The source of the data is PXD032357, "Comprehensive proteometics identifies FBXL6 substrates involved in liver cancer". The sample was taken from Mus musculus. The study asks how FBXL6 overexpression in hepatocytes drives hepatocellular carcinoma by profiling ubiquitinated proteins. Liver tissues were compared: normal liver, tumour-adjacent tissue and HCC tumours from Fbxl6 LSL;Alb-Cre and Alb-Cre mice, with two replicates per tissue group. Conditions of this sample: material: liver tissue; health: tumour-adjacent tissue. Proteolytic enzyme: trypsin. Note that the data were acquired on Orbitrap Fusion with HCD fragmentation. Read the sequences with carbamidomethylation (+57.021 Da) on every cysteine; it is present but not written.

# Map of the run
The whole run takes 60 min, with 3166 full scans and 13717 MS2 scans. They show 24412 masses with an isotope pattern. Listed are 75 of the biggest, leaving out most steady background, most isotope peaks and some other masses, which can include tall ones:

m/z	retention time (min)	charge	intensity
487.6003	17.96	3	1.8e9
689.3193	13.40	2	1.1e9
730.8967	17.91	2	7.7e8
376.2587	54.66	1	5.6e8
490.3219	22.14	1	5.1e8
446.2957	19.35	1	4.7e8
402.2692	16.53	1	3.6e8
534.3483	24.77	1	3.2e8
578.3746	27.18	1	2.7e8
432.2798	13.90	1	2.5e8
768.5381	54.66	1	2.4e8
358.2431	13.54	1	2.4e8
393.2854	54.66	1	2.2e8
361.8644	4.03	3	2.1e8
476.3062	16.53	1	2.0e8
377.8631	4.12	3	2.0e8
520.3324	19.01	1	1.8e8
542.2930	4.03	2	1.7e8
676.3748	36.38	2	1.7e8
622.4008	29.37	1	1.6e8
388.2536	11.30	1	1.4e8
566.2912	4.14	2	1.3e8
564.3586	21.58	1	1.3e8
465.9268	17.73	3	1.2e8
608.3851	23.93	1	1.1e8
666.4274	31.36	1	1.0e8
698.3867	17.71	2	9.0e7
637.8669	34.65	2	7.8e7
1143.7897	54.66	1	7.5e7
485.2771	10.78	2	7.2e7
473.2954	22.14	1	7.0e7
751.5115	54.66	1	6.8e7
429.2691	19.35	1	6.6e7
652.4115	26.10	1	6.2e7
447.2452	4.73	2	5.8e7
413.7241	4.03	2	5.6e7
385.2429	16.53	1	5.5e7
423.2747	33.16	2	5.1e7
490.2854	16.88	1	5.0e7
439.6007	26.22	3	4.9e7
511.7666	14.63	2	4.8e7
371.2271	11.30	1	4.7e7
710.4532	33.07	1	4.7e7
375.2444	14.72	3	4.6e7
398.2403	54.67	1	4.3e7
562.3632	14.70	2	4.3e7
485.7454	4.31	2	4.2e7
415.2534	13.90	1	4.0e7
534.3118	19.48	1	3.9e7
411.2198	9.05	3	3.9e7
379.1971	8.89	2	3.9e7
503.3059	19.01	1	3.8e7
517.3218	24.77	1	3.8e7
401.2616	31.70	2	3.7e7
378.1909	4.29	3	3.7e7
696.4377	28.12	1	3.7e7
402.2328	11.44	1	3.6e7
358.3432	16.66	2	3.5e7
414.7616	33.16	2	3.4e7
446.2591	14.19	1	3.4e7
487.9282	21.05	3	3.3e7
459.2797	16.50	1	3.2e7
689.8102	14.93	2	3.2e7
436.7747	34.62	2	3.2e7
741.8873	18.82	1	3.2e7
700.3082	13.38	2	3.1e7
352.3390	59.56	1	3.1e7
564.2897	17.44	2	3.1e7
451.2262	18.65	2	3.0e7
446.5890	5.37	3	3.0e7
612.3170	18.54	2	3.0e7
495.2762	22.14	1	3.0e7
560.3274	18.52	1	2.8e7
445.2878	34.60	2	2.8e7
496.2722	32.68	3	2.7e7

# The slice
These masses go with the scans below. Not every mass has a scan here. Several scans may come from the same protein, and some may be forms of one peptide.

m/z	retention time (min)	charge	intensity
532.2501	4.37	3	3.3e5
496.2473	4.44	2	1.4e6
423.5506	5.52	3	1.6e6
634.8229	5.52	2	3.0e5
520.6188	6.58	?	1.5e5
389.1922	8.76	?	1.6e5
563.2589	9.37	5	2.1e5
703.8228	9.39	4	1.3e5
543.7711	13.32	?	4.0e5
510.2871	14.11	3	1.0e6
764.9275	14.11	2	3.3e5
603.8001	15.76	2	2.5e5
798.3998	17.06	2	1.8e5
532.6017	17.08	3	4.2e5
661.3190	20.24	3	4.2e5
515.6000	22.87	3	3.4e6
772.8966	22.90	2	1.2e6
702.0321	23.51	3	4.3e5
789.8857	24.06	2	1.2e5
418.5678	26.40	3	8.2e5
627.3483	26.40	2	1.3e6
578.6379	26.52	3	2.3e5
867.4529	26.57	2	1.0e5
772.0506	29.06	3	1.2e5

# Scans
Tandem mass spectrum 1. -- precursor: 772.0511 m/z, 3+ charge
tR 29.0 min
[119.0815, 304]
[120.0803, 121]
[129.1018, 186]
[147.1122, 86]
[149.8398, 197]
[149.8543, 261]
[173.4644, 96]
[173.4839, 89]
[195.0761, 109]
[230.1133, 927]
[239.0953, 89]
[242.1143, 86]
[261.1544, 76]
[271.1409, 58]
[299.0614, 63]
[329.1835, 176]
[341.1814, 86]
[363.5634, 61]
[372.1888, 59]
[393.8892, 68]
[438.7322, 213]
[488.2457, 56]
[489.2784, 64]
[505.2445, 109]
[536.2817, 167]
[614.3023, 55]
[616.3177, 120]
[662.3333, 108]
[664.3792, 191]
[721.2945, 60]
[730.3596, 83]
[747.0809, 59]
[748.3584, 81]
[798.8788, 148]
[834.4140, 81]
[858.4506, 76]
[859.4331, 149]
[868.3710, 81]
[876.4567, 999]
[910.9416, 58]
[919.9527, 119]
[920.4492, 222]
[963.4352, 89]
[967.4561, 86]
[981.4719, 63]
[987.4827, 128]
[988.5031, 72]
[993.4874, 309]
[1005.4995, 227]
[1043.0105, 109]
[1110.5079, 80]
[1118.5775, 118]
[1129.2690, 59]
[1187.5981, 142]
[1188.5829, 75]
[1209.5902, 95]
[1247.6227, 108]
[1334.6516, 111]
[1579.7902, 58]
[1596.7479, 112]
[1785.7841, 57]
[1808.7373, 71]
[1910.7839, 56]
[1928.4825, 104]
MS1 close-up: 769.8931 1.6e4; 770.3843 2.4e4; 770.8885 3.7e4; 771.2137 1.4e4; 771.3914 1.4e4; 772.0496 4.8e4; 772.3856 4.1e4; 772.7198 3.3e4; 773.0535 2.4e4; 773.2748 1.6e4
Putative peptide: TQVFK(gg)DFSELEPDKFQNK (very high)
Fragment matches:
mz,ion
147.1122,y_1
261.1544,y_2
536.2817,y_4
664.3792,y_5
876.4567,y_7
438.7322,y_7++
1005.4995,y_8
1118.5775,y_9
1247.6227,y_10
1334.6516,y_11
1596.7479,y_13
798.8788,y_13++
919.9527,y_14++
993.4874,y_15++
1043.0105,y_16++
230.1133,b_2
329.1835,b_3
129.1018,y_1-H2O
372.1888,y_3-NH3
858.4506,y_7-H2O
859.4331,y_7-NH3
987.4827,y_8-H2O
910.9416,y_14-H2O++
341.1814,int PDK
488.2457,int PDKF
489.2784,int VFK(gg)
120.0803,imm(F)
920.4492,y_14++ 13C

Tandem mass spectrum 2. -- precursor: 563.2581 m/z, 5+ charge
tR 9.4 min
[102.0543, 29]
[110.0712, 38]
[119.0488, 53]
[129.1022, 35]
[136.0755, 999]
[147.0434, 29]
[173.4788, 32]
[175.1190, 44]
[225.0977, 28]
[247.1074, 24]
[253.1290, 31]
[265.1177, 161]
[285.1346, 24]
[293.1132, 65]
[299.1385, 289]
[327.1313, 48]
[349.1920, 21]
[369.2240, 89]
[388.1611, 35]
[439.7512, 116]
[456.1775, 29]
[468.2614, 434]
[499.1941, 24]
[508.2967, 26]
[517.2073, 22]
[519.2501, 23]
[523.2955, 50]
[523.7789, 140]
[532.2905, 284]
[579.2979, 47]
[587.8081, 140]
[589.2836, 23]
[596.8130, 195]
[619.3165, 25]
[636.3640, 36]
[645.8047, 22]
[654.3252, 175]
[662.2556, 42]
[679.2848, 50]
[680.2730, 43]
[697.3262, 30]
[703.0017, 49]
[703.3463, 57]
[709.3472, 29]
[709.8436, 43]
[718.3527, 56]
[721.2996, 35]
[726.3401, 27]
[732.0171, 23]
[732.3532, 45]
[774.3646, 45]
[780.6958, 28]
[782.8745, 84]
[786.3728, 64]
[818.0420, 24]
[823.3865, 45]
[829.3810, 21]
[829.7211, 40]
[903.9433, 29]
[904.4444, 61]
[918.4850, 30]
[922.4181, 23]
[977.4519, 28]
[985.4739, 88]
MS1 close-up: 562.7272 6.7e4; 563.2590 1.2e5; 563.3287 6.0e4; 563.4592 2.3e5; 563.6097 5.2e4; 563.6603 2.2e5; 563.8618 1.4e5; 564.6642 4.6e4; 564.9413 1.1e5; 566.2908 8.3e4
Putative peptide: YYEYSHYK(gg)EQDEQGPQQRPPR (very high)
Fragment matches:
mz,ion
175.1190,y_1
369.2240,y_3
439.7512,y_7++
468.2614,y_8++
532.2905,y_9++
596.8130,y_10++
654.3252,y_11++
718.3527,y_12++
782.8745,y_13++
903.9433,y_14++
985.4739,y_15++
703.0017,y_16+++
732.0171,y_17+++
786.3728,y_18+++
829.3810,y_19+++
327.1313,b_2
456.1775,b_3
508.2967,y_4-NH3
636.3640,y_5-NH3
918.4850,y_8-NH3
523.7789,y_9-NH3++
587.8081,y_10-H2O++
645.8047,y_11-NH3++
709.3472,y_12-H2O++
709.8436,y_12-NH3++
774.3646,y_13-NH3++
299.1385,a_2
225.0977,int SH
265.1177,int YE-CO
293.1132,int YE
388.1611,int YSH
517.2073,int EYSH
102.0543,imm(E)
110.0712,imm(H)
136.0755,imm(Y)
732.3532,y_17+++ 13C
829.7211,y_19+++ 13C
904.4444,y_14++ 13C

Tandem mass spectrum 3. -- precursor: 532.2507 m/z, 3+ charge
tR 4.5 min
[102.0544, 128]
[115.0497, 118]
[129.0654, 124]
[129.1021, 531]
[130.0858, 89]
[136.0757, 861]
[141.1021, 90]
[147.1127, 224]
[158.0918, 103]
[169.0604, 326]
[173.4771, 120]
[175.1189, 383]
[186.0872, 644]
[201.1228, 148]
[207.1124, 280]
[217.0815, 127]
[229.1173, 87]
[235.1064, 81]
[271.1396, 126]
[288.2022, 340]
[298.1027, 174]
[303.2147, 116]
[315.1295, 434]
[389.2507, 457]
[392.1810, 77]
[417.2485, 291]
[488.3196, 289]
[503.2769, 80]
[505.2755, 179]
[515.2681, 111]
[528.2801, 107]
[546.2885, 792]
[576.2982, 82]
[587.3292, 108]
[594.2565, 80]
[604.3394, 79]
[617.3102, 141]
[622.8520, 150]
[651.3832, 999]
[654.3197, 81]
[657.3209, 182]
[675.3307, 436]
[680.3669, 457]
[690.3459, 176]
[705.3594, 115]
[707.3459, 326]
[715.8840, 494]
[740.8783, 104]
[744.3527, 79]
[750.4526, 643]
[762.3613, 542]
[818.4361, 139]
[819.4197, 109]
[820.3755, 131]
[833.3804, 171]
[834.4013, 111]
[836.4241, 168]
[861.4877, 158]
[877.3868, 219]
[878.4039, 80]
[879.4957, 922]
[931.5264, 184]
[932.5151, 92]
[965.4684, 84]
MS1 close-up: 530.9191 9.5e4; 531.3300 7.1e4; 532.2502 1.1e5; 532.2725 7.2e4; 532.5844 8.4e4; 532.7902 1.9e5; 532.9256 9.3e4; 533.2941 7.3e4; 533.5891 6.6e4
Putative peptide: KMK(gg)DTDSEEEIR (high); or K(gg)MKDTDSEEEIR (very low)
Fragment matches for the leading candidate:
mz,ion
175.1189,y_1
288.2022,y_2
417.2485,y_3
546.2885,y_4
675.3307,y_5
762.3613,y_6
877.3868,y_7
617.3102,b_4
833.3804,b_6
158.0918,y_1-NH3
528.2801,y_4-H2O
657.3209,y_5-H2O
744.3527,y_6-H2O
102.0544,imm(E)

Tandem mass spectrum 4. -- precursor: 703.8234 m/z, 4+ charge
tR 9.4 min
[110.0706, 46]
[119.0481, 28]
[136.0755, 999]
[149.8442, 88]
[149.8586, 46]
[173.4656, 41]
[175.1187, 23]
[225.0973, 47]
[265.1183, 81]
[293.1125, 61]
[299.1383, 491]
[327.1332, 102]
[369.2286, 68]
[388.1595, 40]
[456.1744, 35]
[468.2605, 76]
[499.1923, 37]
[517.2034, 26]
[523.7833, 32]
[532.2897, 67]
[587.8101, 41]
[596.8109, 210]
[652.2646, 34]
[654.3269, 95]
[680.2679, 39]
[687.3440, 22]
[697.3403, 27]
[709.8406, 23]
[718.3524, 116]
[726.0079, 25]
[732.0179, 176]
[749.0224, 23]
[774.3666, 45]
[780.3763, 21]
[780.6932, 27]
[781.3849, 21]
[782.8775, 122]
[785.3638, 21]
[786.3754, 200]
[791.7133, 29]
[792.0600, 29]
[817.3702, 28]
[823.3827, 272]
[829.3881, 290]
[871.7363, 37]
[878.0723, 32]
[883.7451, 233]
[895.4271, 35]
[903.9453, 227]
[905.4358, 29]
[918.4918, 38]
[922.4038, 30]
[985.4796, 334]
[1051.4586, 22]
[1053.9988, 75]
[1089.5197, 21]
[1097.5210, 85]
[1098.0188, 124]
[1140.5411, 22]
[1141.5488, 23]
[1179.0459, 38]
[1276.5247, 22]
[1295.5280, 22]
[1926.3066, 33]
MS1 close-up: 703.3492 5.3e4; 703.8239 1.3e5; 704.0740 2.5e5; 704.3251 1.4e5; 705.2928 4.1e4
Same neutral mass as scan 2, at another charge and at about the same time. Shared peaks include scan 2's y_11++, y_12++, y_13++, y_14++, y_15++, y_17+++, y_18+++ and y_19+++.
Putative peptide: YYEYSHYK(gg)EQDEQGPQQRPPR (very high)
Fragment matches:
mz,ion
175.1187,y_1
369.2286,y_3
468.2605,y_8++
532.2897,y_9++
596.8109,y_10++
654.3269,y_11++
718.3524,y_12++
782.8775,y_13++
903.9453,y_14++
985.4796,y_15++
1053.9988,y_16++
1097.5210,y_17++
732.0179,y_17+++
1179.0459,y_18++
786.3754,y_18+++
829.3881,y_19+++
883.7451,y_20+++
327.1332,b_2
456.1744,b_3
918.4918,y_8-NH3
523.7833,y_9-NH3++
587.8101,y_10-H2O++
709.8406,y_12-NH3++
774.3666,y_13-NH3++
895.4271,y_14-NH3++
299.1383,a_2
225.0973,int SH
265.1183,int YE-CO
293.1125,int YE
388.1595,int YSH
517.2034,int EYSH
110.0706,imm(H)
136.0755,imm(Y)
1098.0188,y_17++ 13C

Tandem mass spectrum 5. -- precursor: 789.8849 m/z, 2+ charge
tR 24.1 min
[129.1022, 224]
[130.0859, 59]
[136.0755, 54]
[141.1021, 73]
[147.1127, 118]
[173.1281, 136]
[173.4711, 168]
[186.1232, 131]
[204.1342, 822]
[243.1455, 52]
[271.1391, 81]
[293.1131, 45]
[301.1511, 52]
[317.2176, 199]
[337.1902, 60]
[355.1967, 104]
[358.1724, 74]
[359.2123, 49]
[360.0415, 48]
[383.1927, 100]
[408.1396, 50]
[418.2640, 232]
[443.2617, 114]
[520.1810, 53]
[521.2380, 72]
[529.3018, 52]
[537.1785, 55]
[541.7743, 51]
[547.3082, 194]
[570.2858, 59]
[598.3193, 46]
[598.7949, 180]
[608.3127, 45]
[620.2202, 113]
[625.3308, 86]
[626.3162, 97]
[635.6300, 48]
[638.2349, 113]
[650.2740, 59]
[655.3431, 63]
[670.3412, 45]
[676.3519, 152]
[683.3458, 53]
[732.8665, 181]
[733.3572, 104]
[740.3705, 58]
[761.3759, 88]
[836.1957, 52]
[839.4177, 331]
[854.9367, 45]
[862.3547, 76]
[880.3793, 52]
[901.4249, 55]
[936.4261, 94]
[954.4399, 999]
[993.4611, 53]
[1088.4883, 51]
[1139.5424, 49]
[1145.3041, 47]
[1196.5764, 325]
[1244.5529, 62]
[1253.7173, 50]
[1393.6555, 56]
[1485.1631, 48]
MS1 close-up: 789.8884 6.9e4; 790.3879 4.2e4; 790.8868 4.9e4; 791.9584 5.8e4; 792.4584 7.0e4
Putative peptide: (pyro)-QASLK(gg)DYEETIGK (very high)
Fragment matches:
mz,ion
147.1127,y_1
204.1342,y_2
317.2176,y_3
418.2640,y_4
547.3082,y_5
676.3519,y_6
839.4177,y_7
954.4399,y_8
1196.5764,y_9
598.7949,y_9++
655.3431,y_10++
383.1927,b_4
625.3308,b_5
129.1022,y_1-H2O
130.0859,y_1-NH3
186.1232,y_2-H2O
529.3018,y_5-H2O
936.4261,y_8-H2O
1244.5529,b_10-H2O
355.1967,a_4
293.1131,int YE
358.1724,int K(gg)D
408.1396,int DYE
443.2617,int SLK(gg)
521.2380,int K(gg)DY
537.1785,int DYEE
650.2740,int K(gg)DYE
136.0755,imm(Y)

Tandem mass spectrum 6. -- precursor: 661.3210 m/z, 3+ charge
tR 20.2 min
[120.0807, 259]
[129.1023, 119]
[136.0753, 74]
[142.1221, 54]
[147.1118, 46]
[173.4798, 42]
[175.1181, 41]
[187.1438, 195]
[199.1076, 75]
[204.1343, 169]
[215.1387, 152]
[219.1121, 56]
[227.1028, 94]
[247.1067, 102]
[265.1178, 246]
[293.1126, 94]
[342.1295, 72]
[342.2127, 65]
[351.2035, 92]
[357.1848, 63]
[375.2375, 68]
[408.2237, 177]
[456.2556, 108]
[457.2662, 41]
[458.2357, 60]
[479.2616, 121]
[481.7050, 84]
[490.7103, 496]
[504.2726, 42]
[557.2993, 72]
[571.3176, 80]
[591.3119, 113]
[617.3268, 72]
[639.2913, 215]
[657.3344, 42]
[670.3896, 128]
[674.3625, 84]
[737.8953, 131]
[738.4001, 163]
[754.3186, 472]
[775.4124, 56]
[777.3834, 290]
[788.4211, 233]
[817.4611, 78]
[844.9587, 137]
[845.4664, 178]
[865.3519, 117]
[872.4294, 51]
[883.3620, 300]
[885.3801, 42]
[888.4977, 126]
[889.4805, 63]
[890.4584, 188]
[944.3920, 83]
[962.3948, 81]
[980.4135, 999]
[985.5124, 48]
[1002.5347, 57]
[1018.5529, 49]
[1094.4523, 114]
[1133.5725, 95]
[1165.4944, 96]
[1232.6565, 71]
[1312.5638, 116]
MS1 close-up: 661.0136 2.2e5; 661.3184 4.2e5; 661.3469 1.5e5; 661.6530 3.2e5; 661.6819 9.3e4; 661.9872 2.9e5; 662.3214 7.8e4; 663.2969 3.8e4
Putative peptide: ITNK(gg)VFANPEDCAGFGK (very high)
Fragment matches:
mz,ion
147.1118,y_1
204.1343,y_2
351.2035,y_3
408.2237,y_4
479.2616,y_5
639.2913,y_6
754.3186,y_7
883.3620,y_8
980.4135,y_9
490.7103,y_9++
1094.4523,y_10
1165.4944,y_11
1312.5638,y_12
215.1387,b_2
571.3176,b_4
670.3896,b_5
817.4611,b_6
888.4977,b_7
1002.5347,b_8
129.1023,y_1-H2O
865.3519,y_8-H2O
962.3948,y_9-H2O
481.7050,y_9-H2O++
985.5124,b_8-NH3
187.1438,a_2
199.1076,int PE-CO
219.1121,int FA
227.1028,int PE
342.1295,int PED
342.2127,int K(gg)V
456.2556,int NK(gg)V
458.2357,int TNK(gg)
120.0807,imm(F)

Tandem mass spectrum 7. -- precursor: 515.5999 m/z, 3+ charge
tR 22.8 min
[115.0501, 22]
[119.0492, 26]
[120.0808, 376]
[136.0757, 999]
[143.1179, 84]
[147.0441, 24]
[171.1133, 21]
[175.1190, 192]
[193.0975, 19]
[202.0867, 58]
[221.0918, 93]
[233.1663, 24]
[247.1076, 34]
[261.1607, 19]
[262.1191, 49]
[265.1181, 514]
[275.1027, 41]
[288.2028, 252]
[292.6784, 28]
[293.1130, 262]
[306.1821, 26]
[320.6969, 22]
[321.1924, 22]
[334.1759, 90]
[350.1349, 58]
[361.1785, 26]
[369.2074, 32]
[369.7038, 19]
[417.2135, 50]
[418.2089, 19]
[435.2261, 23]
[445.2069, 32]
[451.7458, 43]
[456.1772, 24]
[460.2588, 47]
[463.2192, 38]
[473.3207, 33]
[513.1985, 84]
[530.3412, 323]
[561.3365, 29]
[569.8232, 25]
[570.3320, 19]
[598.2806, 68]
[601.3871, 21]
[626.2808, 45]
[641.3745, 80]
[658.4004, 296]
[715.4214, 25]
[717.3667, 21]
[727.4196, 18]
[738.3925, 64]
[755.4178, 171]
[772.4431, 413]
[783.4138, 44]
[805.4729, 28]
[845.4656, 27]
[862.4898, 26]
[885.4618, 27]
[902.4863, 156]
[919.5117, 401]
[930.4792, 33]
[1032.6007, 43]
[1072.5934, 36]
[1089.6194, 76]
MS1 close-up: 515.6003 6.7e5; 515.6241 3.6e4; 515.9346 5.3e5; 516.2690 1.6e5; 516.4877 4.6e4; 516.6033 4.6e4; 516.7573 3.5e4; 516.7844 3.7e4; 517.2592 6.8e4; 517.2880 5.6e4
Putative peptide: YEYGIFNQK(gg)IR (very high)
Fragment matches:
mz,ion
175.1190,y_1
288.2028,y_2
530.3412,y_3
658.4004,y_4
772.4431,y_5
919.5117,y_6
460.2588,y_6++
1032.6007,y_7
1089.6194,y_8
293.1130,b_2
456.1772,b_3
513.1985,b_4
626.2808,b_5
641.3745,y_4-NH3
321.1924,y_4-NH3++
755.4178,y_5-NH3
902.4863,y_6-NH3
451.7458,y_6-NH3++
1072.5934,y_8-NH3
275.1027,b_2-H2O
265.1181,a_2
143.1179,int GI-CO
171.1133,int GI
193.0975,int YG-CO
221.0918,int YG
233.1663,int IF-CO
261.1607,int IF
262.1191,int FN
334.1759,int YGI
350.1349,int EYG
463.2192,int EYGI
120.0808,imm(F)
136.0757,imm(Y)

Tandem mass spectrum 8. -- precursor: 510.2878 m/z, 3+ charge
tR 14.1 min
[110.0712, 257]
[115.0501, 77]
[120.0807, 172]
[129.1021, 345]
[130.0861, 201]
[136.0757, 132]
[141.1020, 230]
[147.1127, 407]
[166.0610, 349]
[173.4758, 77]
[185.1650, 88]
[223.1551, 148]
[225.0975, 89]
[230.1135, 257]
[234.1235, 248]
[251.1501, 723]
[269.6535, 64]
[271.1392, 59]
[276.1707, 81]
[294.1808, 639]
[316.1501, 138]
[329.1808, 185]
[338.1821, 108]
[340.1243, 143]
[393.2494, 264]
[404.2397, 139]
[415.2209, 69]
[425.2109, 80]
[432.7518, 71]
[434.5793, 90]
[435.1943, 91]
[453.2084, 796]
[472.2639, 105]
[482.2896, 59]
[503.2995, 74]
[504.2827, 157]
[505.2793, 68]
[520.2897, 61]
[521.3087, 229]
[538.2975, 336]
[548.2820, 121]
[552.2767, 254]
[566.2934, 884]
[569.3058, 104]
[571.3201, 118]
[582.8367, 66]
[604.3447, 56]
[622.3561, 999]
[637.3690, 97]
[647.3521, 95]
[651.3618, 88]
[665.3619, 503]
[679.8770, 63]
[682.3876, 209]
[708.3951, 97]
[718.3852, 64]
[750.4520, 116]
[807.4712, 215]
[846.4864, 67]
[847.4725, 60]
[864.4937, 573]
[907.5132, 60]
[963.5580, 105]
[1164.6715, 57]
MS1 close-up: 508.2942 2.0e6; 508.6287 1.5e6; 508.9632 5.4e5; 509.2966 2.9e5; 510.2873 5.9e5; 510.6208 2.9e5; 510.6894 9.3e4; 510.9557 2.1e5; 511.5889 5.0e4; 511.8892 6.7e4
Putative peptide: IHSDIVK(gg)TQVFK (very high)
Fragment matches:
mz,ion
147.1127,y_1
294.1808,y_2
393.2494,y_3
521.3087,y_4
622.3561,y_5
864.4937,y_6
432.7518,y_6++
963.5580,y_7
482.2896,y_7++
251.1501,b_2
338.1821,b_3
453.2084,b_4
566.2934,b_5
665.3619,b_6
129.1021,y_1-H2O
130.0861,y_1-NH3
276.1707,y_2-H2O
503.2995,y_4-H2O
604.3447,y_5-H2O
846.4864,y_6-H2O
847.4725,y_6-NH3
435.1943,b_4-H2O
548.2820,b_5-H2O
647.3521,b_6-H2O
223.1551,a_2
425.2109,a_4
538.2975,a_5
637.3690,a_6
504.2827,p-H2O+++
225.0975,int HS
230.1135,int TQ
316.1501,int SDI
329.1808,int TQV
340.1243,int HSD
415.2209,int SDIV
571.3201,int VK(gg)TQ
110.0712,imm(H)
120.0807,imm(F)

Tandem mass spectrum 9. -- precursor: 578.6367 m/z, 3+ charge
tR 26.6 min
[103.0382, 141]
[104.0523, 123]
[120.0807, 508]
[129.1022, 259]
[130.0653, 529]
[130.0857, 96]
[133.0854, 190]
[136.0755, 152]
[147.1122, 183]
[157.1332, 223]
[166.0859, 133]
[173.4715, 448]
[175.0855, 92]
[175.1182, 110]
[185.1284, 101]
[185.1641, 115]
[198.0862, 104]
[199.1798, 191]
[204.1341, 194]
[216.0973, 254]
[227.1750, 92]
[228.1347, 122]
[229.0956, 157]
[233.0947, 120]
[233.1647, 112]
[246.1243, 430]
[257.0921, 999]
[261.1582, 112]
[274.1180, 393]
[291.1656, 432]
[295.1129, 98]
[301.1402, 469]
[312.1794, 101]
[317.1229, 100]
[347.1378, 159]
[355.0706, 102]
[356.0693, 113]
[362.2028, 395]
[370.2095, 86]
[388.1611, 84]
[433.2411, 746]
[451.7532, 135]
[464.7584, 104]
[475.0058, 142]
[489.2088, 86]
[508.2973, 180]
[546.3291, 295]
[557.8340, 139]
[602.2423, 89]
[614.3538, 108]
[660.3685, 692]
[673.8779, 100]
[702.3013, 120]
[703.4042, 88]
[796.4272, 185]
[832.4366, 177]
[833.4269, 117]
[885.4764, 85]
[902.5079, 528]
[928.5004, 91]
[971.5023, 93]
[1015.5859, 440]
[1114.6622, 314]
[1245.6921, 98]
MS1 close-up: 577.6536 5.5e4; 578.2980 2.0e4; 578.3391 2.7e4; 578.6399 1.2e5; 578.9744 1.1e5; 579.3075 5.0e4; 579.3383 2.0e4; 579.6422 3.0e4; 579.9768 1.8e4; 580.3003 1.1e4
Putative peptide: AW(ox)NTMVLK(gg)NIAASGK (very high)
Fragment matches:
mz,ion
147.1122,y_1
204.1341,y_2
291.1656,y_3
362.2028,y_4
433.2411,y_5
546.3291,y_6
660.3685,y_7
902.5079,y_8
451.7532,y_8++
1015.5859,y_9
508.2973,y_9++
1114.6622,y_10
557.8340,y_10++
1245.6921,y_11
673.8779,y_12++
274.1180,b_2
388.1611,b_3
489.2088,b_4
129.1022,y_1-H2O
130.0857,y_1-NH3
885.4764,y_8-NH3
614.3538,y_11-H2O++
602.2423,b_5-H2O
702.3013,b_6-NH3
246.1243,a_2
157.1332,int IA-CO
185.1284,int IA
198.0862,int NT-H2O
216.0973,int NT
228.1347,int NI
233.0947,int TM
317.1229,int W(ox)N
347.1378,int NTM
370.2095,int NIAA
104.0523,imm(M)

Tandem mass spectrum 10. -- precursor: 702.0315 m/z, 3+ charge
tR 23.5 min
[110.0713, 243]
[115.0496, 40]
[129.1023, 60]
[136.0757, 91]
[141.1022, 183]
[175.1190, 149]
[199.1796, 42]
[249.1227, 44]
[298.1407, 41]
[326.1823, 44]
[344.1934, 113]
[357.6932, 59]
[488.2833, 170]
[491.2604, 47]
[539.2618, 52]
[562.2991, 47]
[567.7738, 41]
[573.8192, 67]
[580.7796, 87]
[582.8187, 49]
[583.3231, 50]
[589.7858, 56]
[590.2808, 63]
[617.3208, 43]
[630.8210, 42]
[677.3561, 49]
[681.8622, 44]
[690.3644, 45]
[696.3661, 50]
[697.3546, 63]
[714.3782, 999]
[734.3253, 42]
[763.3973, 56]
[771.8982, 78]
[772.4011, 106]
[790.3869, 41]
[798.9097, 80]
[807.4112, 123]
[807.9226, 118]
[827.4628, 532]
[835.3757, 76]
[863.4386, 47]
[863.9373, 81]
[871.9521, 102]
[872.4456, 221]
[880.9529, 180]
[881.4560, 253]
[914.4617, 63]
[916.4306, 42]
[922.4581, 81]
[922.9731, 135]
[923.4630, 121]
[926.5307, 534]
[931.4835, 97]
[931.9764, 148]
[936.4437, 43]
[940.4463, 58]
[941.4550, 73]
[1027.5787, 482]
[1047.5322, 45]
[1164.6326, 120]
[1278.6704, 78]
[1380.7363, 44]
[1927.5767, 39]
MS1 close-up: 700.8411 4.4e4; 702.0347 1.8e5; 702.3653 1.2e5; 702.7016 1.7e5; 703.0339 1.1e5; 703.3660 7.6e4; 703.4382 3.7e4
Putative peptide: K(gg)TFAYTNHTVLPEALER (very high)
Fragment matches:
mz,ion
175.1190,y_1
488.2833,y_4
617.3208,y_5
714.3782,y_6
357.6932,y_6++
827.4628,y_7
926.5307,y_8
1027.5787,y_9
1164.6326,y_10
582.8187,y_10++
1278.6704,y_11
690.3644,y_12++
771.8982,y_13++
807.4112,y_14++
880.9529,y_15++
931.4835,y_16++
344.1934,b_2
491.2604,b_3
562.2991,b_4
940.4463,b_7
539.2618,b_8++
589.7858,b_9++
697.3546,y_6-NH3
573.8192,y_10-H2O++
681.8622,y_12-NH3++
798.9097,y_14-NH3++
871.9521,y_15-H2O++
872.4456,y_15-NH3++
922.9731,y_16-NH3++
326.1823,b_2-H2O
580.7796,b_9-H2O++
249.1227,int TF
298.1407,int PEA
110.0713,imm(H)
136.0757,imm(Y)
583.3231,y_10++ 13C
772.4011,y_13++ 13C
881.4560,y_15++ 13C

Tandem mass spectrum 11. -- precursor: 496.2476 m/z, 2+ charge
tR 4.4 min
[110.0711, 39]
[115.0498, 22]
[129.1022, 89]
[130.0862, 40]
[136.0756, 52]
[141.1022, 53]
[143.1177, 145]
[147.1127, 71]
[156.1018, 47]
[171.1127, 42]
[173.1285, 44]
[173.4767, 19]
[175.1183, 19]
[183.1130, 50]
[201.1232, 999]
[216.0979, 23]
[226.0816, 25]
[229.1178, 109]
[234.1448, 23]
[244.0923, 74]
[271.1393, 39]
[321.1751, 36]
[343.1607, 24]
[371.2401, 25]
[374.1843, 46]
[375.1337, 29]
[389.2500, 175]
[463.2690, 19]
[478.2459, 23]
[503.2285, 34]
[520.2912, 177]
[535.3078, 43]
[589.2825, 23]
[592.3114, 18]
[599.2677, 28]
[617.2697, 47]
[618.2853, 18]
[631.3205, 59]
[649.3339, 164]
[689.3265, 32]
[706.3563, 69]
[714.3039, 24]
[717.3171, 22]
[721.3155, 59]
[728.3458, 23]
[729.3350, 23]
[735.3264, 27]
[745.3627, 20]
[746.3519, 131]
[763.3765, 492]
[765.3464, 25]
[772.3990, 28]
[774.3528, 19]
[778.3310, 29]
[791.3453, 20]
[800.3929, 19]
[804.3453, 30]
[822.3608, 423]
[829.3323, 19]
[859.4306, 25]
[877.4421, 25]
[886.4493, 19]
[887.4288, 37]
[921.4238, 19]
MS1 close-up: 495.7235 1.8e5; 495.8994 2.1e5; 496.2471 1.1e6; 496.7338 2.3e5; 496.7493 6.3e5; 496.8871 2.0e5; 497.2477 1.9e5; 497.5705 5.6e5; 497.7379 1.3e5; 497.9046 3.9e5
Putative peptide: DINEMK(gg)K (very high)
Fragment matches:
mz,ion
147.1127,y_1
389.2500,y_2
520.2912,y_3
649.3339,y_4
763.3765,y_5
229.1178,b_2
343.1607,b_3
129.1022,y_1-H2O
130.0862,y_1-NH3
371.2401,y_2-H2O
631.3205,y_4-H2O
745.3627,y_5-H2O
746.3519,y_5-NH3
859.4306,y_6-NH3
201.1232,a_2
216.0979,int NE-CO
226.0816,int NE-H2O
244.0923,int NE
374.1843,int MK(gg)
375.1337,int NEM
503.2285,int EMK(gg)
617.2697,int NEMK(gg)

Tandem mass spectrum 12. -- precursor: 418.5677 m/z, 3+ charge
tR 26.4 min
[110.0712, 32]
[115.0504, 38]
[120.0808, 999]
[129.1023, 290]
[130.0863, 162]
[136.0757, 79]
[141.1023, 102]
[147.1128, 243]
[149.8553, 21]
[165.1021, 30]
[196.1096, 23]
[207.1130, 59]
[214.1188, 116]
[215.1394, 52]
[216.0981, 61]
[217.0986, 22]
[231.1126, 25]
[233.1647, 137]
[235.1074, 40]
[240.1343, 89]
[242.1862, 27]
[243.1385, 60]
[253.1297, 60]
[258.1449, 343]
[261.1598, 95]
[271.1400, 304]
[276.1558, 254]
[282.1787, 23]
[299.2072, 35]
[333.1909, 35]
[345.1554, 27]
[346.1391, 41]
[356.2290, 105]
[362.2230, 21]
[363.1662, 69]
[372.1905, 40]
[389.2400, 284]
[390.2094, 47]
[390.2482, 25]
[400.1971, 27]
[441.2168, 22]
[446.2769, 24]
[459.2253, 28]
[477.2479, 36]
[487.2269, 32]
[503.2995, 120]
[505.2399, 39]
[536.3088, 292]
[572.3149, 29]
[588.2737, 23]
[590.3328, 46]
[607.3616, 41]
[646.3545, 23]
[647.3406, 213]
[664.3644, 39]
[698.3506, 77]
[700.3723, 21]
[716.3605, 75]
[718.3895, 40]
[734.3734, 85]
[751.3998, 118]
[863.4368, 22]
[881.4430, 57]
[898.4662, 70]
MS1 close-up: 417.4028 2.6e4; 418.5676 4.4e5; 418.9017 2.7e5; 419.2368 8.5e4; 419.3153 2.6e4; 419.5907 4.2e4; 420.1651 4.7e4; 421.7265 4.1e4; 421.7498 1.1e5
Putative peptide: LK(gg)FSQFLEK (very high)
Fragment matches:
mz,ion
147.1128,y_1
276.1558,y_2
389.2400,y_3
536.3088,y_4
664.3644,y_5
751.3998,y_6
898.4662,y_7
356.2290,b_2
503.2995,b_3
590.3328,b_4
718.3895,b_5
129.1023,y_1-H2O
130.0863,y_1-NH3
258.1449,y_2-H2O
646.3545,y_5-H2O
647.3406,y_5-NH3
734.3734,y_6-NH3
881.4430,y_7-NH3
572.3149,b_4-H2O
700.3723,b_5-H2O
207.1130,int FS-CO
216.0981,int SQ
217.0986,int FS-H2O
233.1647,int FL-CO
235.1074,int FS
261.1598,int FL
345.1554,int FSQ-H2O
363.1662,int FSQ
477.2479,int K(gg)FS
120.0808,imm(F)

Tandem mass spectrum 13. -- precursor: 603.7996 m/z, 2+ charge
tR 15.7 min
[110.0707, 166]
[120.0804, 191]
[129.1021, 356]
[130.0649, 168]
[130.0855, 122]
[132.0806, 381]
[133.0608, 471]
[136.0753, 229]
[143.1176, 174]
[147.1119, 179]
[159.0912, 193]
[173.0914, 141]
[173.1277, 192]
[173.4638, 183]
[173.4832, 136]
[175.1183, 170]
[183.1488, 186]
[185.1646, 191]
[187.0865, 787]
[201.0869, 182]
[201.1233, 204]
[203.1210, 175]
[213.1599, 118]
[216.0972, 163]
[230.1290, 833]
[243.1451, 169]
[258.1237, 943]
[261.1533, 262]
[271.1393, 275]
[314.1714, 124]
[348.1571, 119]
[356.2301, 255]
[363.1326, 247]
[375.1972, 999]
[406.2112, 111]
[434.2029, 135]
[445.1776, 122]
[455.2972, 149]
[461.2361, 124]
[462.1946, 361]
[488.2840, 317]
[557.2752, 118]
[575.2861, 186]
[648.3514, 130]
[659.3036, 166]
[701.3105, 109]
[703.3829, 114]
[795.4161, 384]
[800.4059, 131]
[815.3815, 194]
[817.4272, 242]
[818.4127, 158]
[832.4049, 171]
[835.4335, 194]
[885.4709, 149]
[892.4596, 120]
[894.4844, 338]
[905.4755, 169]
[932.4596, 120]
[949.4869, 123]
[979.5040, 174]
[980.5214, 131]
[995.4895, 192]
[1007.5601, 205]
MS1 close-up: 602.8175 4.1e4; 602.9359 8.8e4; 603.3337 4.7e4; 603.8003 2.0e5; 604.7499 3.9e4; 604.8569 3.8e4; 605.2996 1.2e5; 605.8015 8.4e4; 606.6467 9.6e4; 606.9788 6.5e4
Relative to scan 9, the neutral mass is about 527.30 Da lighter. Moved by the same mass: scan 9's y_7 to 133.0608 (y_1 here), y_8 to 375.1972 (y_2 here), y_9 to 488.2840 (y_3 here).
Putative peptide: AWNTM(ox)VLK(gg)N (very high)
Fragment matches:
mz,ion
133.0608,y_1
375.1972,y_2
488.2840,y_3
835.4335,y_6
949.4869,y_7
258.1237,b_2
832.4049,b_7
817.4272,y_6-H2O
818.4127,y_6-NH3
932.4596,y_7-NH3
701.3105,b_6-H2O
815.3815,b_7-NH3
230.1290,a_2
348.1571,int TM(ox)V
363.1326,int NTM(ox)
455.2972,int VLK(gg)
159.0912,imm(W)

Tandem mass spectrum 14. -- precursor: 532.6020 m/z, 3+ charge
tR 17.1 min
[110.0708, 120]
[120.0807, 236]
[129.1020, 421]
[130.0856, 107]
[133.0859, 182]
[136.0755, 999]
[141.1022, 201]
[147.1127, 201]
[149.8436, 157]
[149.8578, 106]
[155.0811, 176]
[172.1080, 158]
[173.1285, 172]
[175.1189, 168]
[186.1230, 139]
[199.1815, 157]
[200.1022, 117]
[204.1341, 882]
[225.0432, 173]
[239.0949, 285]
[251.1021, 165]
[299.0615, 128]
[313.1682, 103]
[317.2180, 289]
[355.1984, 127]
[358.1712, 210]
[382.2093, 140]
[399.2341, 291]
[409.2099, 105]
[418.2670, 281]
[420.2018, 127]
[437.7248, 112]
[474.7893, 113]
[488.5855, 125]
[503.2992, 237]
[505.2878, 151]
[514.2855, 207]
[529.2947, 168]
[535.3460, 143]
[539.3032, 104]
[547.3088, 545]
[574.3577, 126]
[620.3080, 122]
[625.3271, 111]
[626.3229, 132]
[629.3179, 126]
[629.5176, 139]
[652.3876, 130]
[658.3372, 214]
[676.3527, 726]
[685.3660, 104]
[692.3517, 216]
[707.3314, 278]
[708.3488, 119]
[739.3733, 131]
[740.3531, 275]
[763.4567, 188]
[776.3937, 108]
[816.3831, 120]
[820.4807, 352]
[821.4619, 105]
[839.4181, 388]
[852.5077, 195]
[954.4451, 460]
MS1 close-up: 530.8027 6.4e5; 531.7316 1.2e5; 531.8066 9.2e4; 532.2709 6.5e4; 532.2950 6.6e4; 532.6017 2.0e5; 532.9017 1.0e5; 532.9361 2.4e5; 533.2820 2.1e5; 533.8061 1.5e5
Against scan 5, the neutral mass is about 17.03 Da heavier. The peaks in common include that scan's y_1, y_2, y_3, y_4, y_5, y_6, y_7 and y_8.
Putative peptide: QASLK(gg)DYEETIGK (very high)
Fragment matches:
mz,ion
147.1127,y_1
204.1341,y_2
317.2180,y_3
418.2670,y_4
547.3088,y_5
676.3527,y_6
839.4181,y_7
954.4451,y_8
200.1022,b_2
129.1020,y_1-H2O
130.0856,y_1-NH3
186.1230,y_2-H2O
529.2947,y_5-H2O
658.3372,y_6-H2O
382.2093,b_4-H2O
625.3271,b_5-NH3
313.1682,b_5-NH3++
739.3733,b_6-H2O
740.3531,b_6-NH3
172.1080,a_2
358.1712,int K(gg)D
136.0755,imm(Y)

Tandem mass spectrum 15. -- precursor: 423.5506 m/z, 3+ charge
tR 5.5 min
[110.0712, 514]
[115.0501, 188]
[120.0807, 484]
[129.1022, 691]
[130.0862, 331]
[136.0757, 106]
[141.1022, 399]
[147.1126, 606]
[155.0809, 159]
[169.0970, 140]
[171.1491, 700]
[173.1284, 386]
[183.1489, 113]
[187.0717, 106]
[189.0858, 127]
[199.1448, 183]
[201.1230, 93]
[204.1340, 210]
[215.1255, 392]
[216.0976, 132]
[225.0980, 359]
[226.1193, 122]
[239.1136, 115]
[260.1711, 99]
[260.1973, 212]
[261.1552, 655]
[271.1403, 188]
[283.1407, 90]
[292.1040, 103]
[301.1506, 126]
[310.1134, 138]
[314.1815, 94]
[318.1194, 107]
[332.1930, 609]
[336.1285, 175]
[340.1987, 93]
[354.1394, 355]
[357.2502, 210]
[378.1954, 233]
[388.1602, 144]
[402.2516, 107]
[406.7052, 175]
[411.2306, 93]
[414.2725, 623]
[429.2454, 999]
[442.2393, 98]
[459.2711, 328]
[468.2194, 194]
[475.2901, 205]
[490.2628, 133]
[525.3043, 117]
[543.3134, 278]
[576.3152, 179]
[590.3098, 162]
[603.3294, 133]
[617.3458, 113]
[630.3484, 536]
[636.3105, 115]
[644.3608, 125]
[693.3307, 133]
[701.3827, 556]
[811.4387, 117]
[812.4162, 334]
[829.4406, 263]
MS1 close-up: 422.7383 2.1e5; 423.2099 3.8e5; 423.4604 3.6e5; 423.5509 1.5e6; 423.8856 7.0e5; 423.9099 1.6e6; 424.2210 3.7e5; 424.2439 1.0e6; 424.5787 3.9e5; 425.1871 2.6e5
Putative peptide: DTHPK(gg)FPAGGK (very high)
Fragment matches:
mz,ion
147.1126,y_1
204.1340,y_2
261.1552,y_3
332.1930,y_4
429.2454,y_5
215.1255,y_5++
576.3152,y_6
354.1394,b_3
693.3307,b_5
129.1022,y_1-H2O
130.0862,y_1-NH3
314.1815,y_4-H2O
336.1285,b_3-H2O
189.0858,a_2
226.1193,int PAG
283.1407,int PAGG
110.0712,imm(H)
120.0807,imm(F)

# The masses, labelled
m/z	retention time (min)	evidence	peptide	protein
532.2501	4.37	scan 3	KMK(gg)DTDSEEEIR (site uncertain)	Calm1 (or a close relative)
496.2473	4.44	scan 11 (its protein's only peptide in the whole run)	DINEMK(gg)K	Slc2a2 (rests on one peptide)
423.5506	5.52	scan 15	DTHPK(gg)FPAGGK	Cyb5r3
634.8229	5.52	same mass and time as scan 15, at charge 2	DTHPK(gg)FPAGGK	Cyb5r3
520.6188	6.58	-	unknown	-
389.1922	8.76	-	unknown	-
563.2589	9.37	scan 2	YYEYSHYK(gg)EQDEQGPQQRPPR	Unc93b1
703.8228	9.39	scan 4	YYEYSHYK(gg)EQDEQGPQQRPPR	Unc93b1
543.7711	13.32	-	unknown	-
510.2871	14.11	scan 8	IHSDIVK(gg)TQVFK	Pygl
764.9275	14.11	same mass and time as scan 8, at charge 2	IHSDIVK(gg)TQVFK	Pygl
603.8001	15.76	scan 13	AWNTM(ox)VLK(gg)N	Pygl
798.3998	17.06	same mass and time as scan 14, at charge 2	QASLK(gg)DYEETIGK	Aldh7a1
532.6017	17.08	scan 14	QASLK(gg)DYEETIGK	Aldh7a1
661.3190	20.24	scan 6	ITNK(gg)VFANPEDCAGFGK	Mgst1
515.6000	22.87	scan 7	YEYGIFNQK(gg)IR	Pygl
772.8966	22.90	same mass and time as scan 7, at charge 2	YEYGIFNQK(gg)IR	Pygl
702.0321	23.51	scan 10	K(gg)TFAYTNHTVLPEALER	Pygl
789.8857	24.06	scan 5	(pyro)-QASLK(gg)DYEETIGK	Aldh7a1
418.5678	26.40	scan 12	LK(gg)FSQFLEK	Pygl
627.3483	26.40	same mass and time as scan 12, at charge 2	LK(gg)FSQFLEK	Pygl
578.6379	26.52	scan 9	AW(ox)NTMVLK(gg)NIAASGK	Pygl
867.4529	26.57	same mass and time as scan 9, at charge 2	AW(ox)NTMVLK(gg)NIAASGK	Pygl
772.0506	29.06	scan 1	TQVFK(gg)DFSELEPDKFQNK	Pygl

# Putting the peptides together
- Scans 1, 7, 8, 9, 10, 12 and 13: 7 peptides of Glycogen phosphorylase, liver form (Pygl, Q9ET01). These scans cover residues 162-172, 371-387, 459-483, 544-552 and 797-811 of its 850 residues.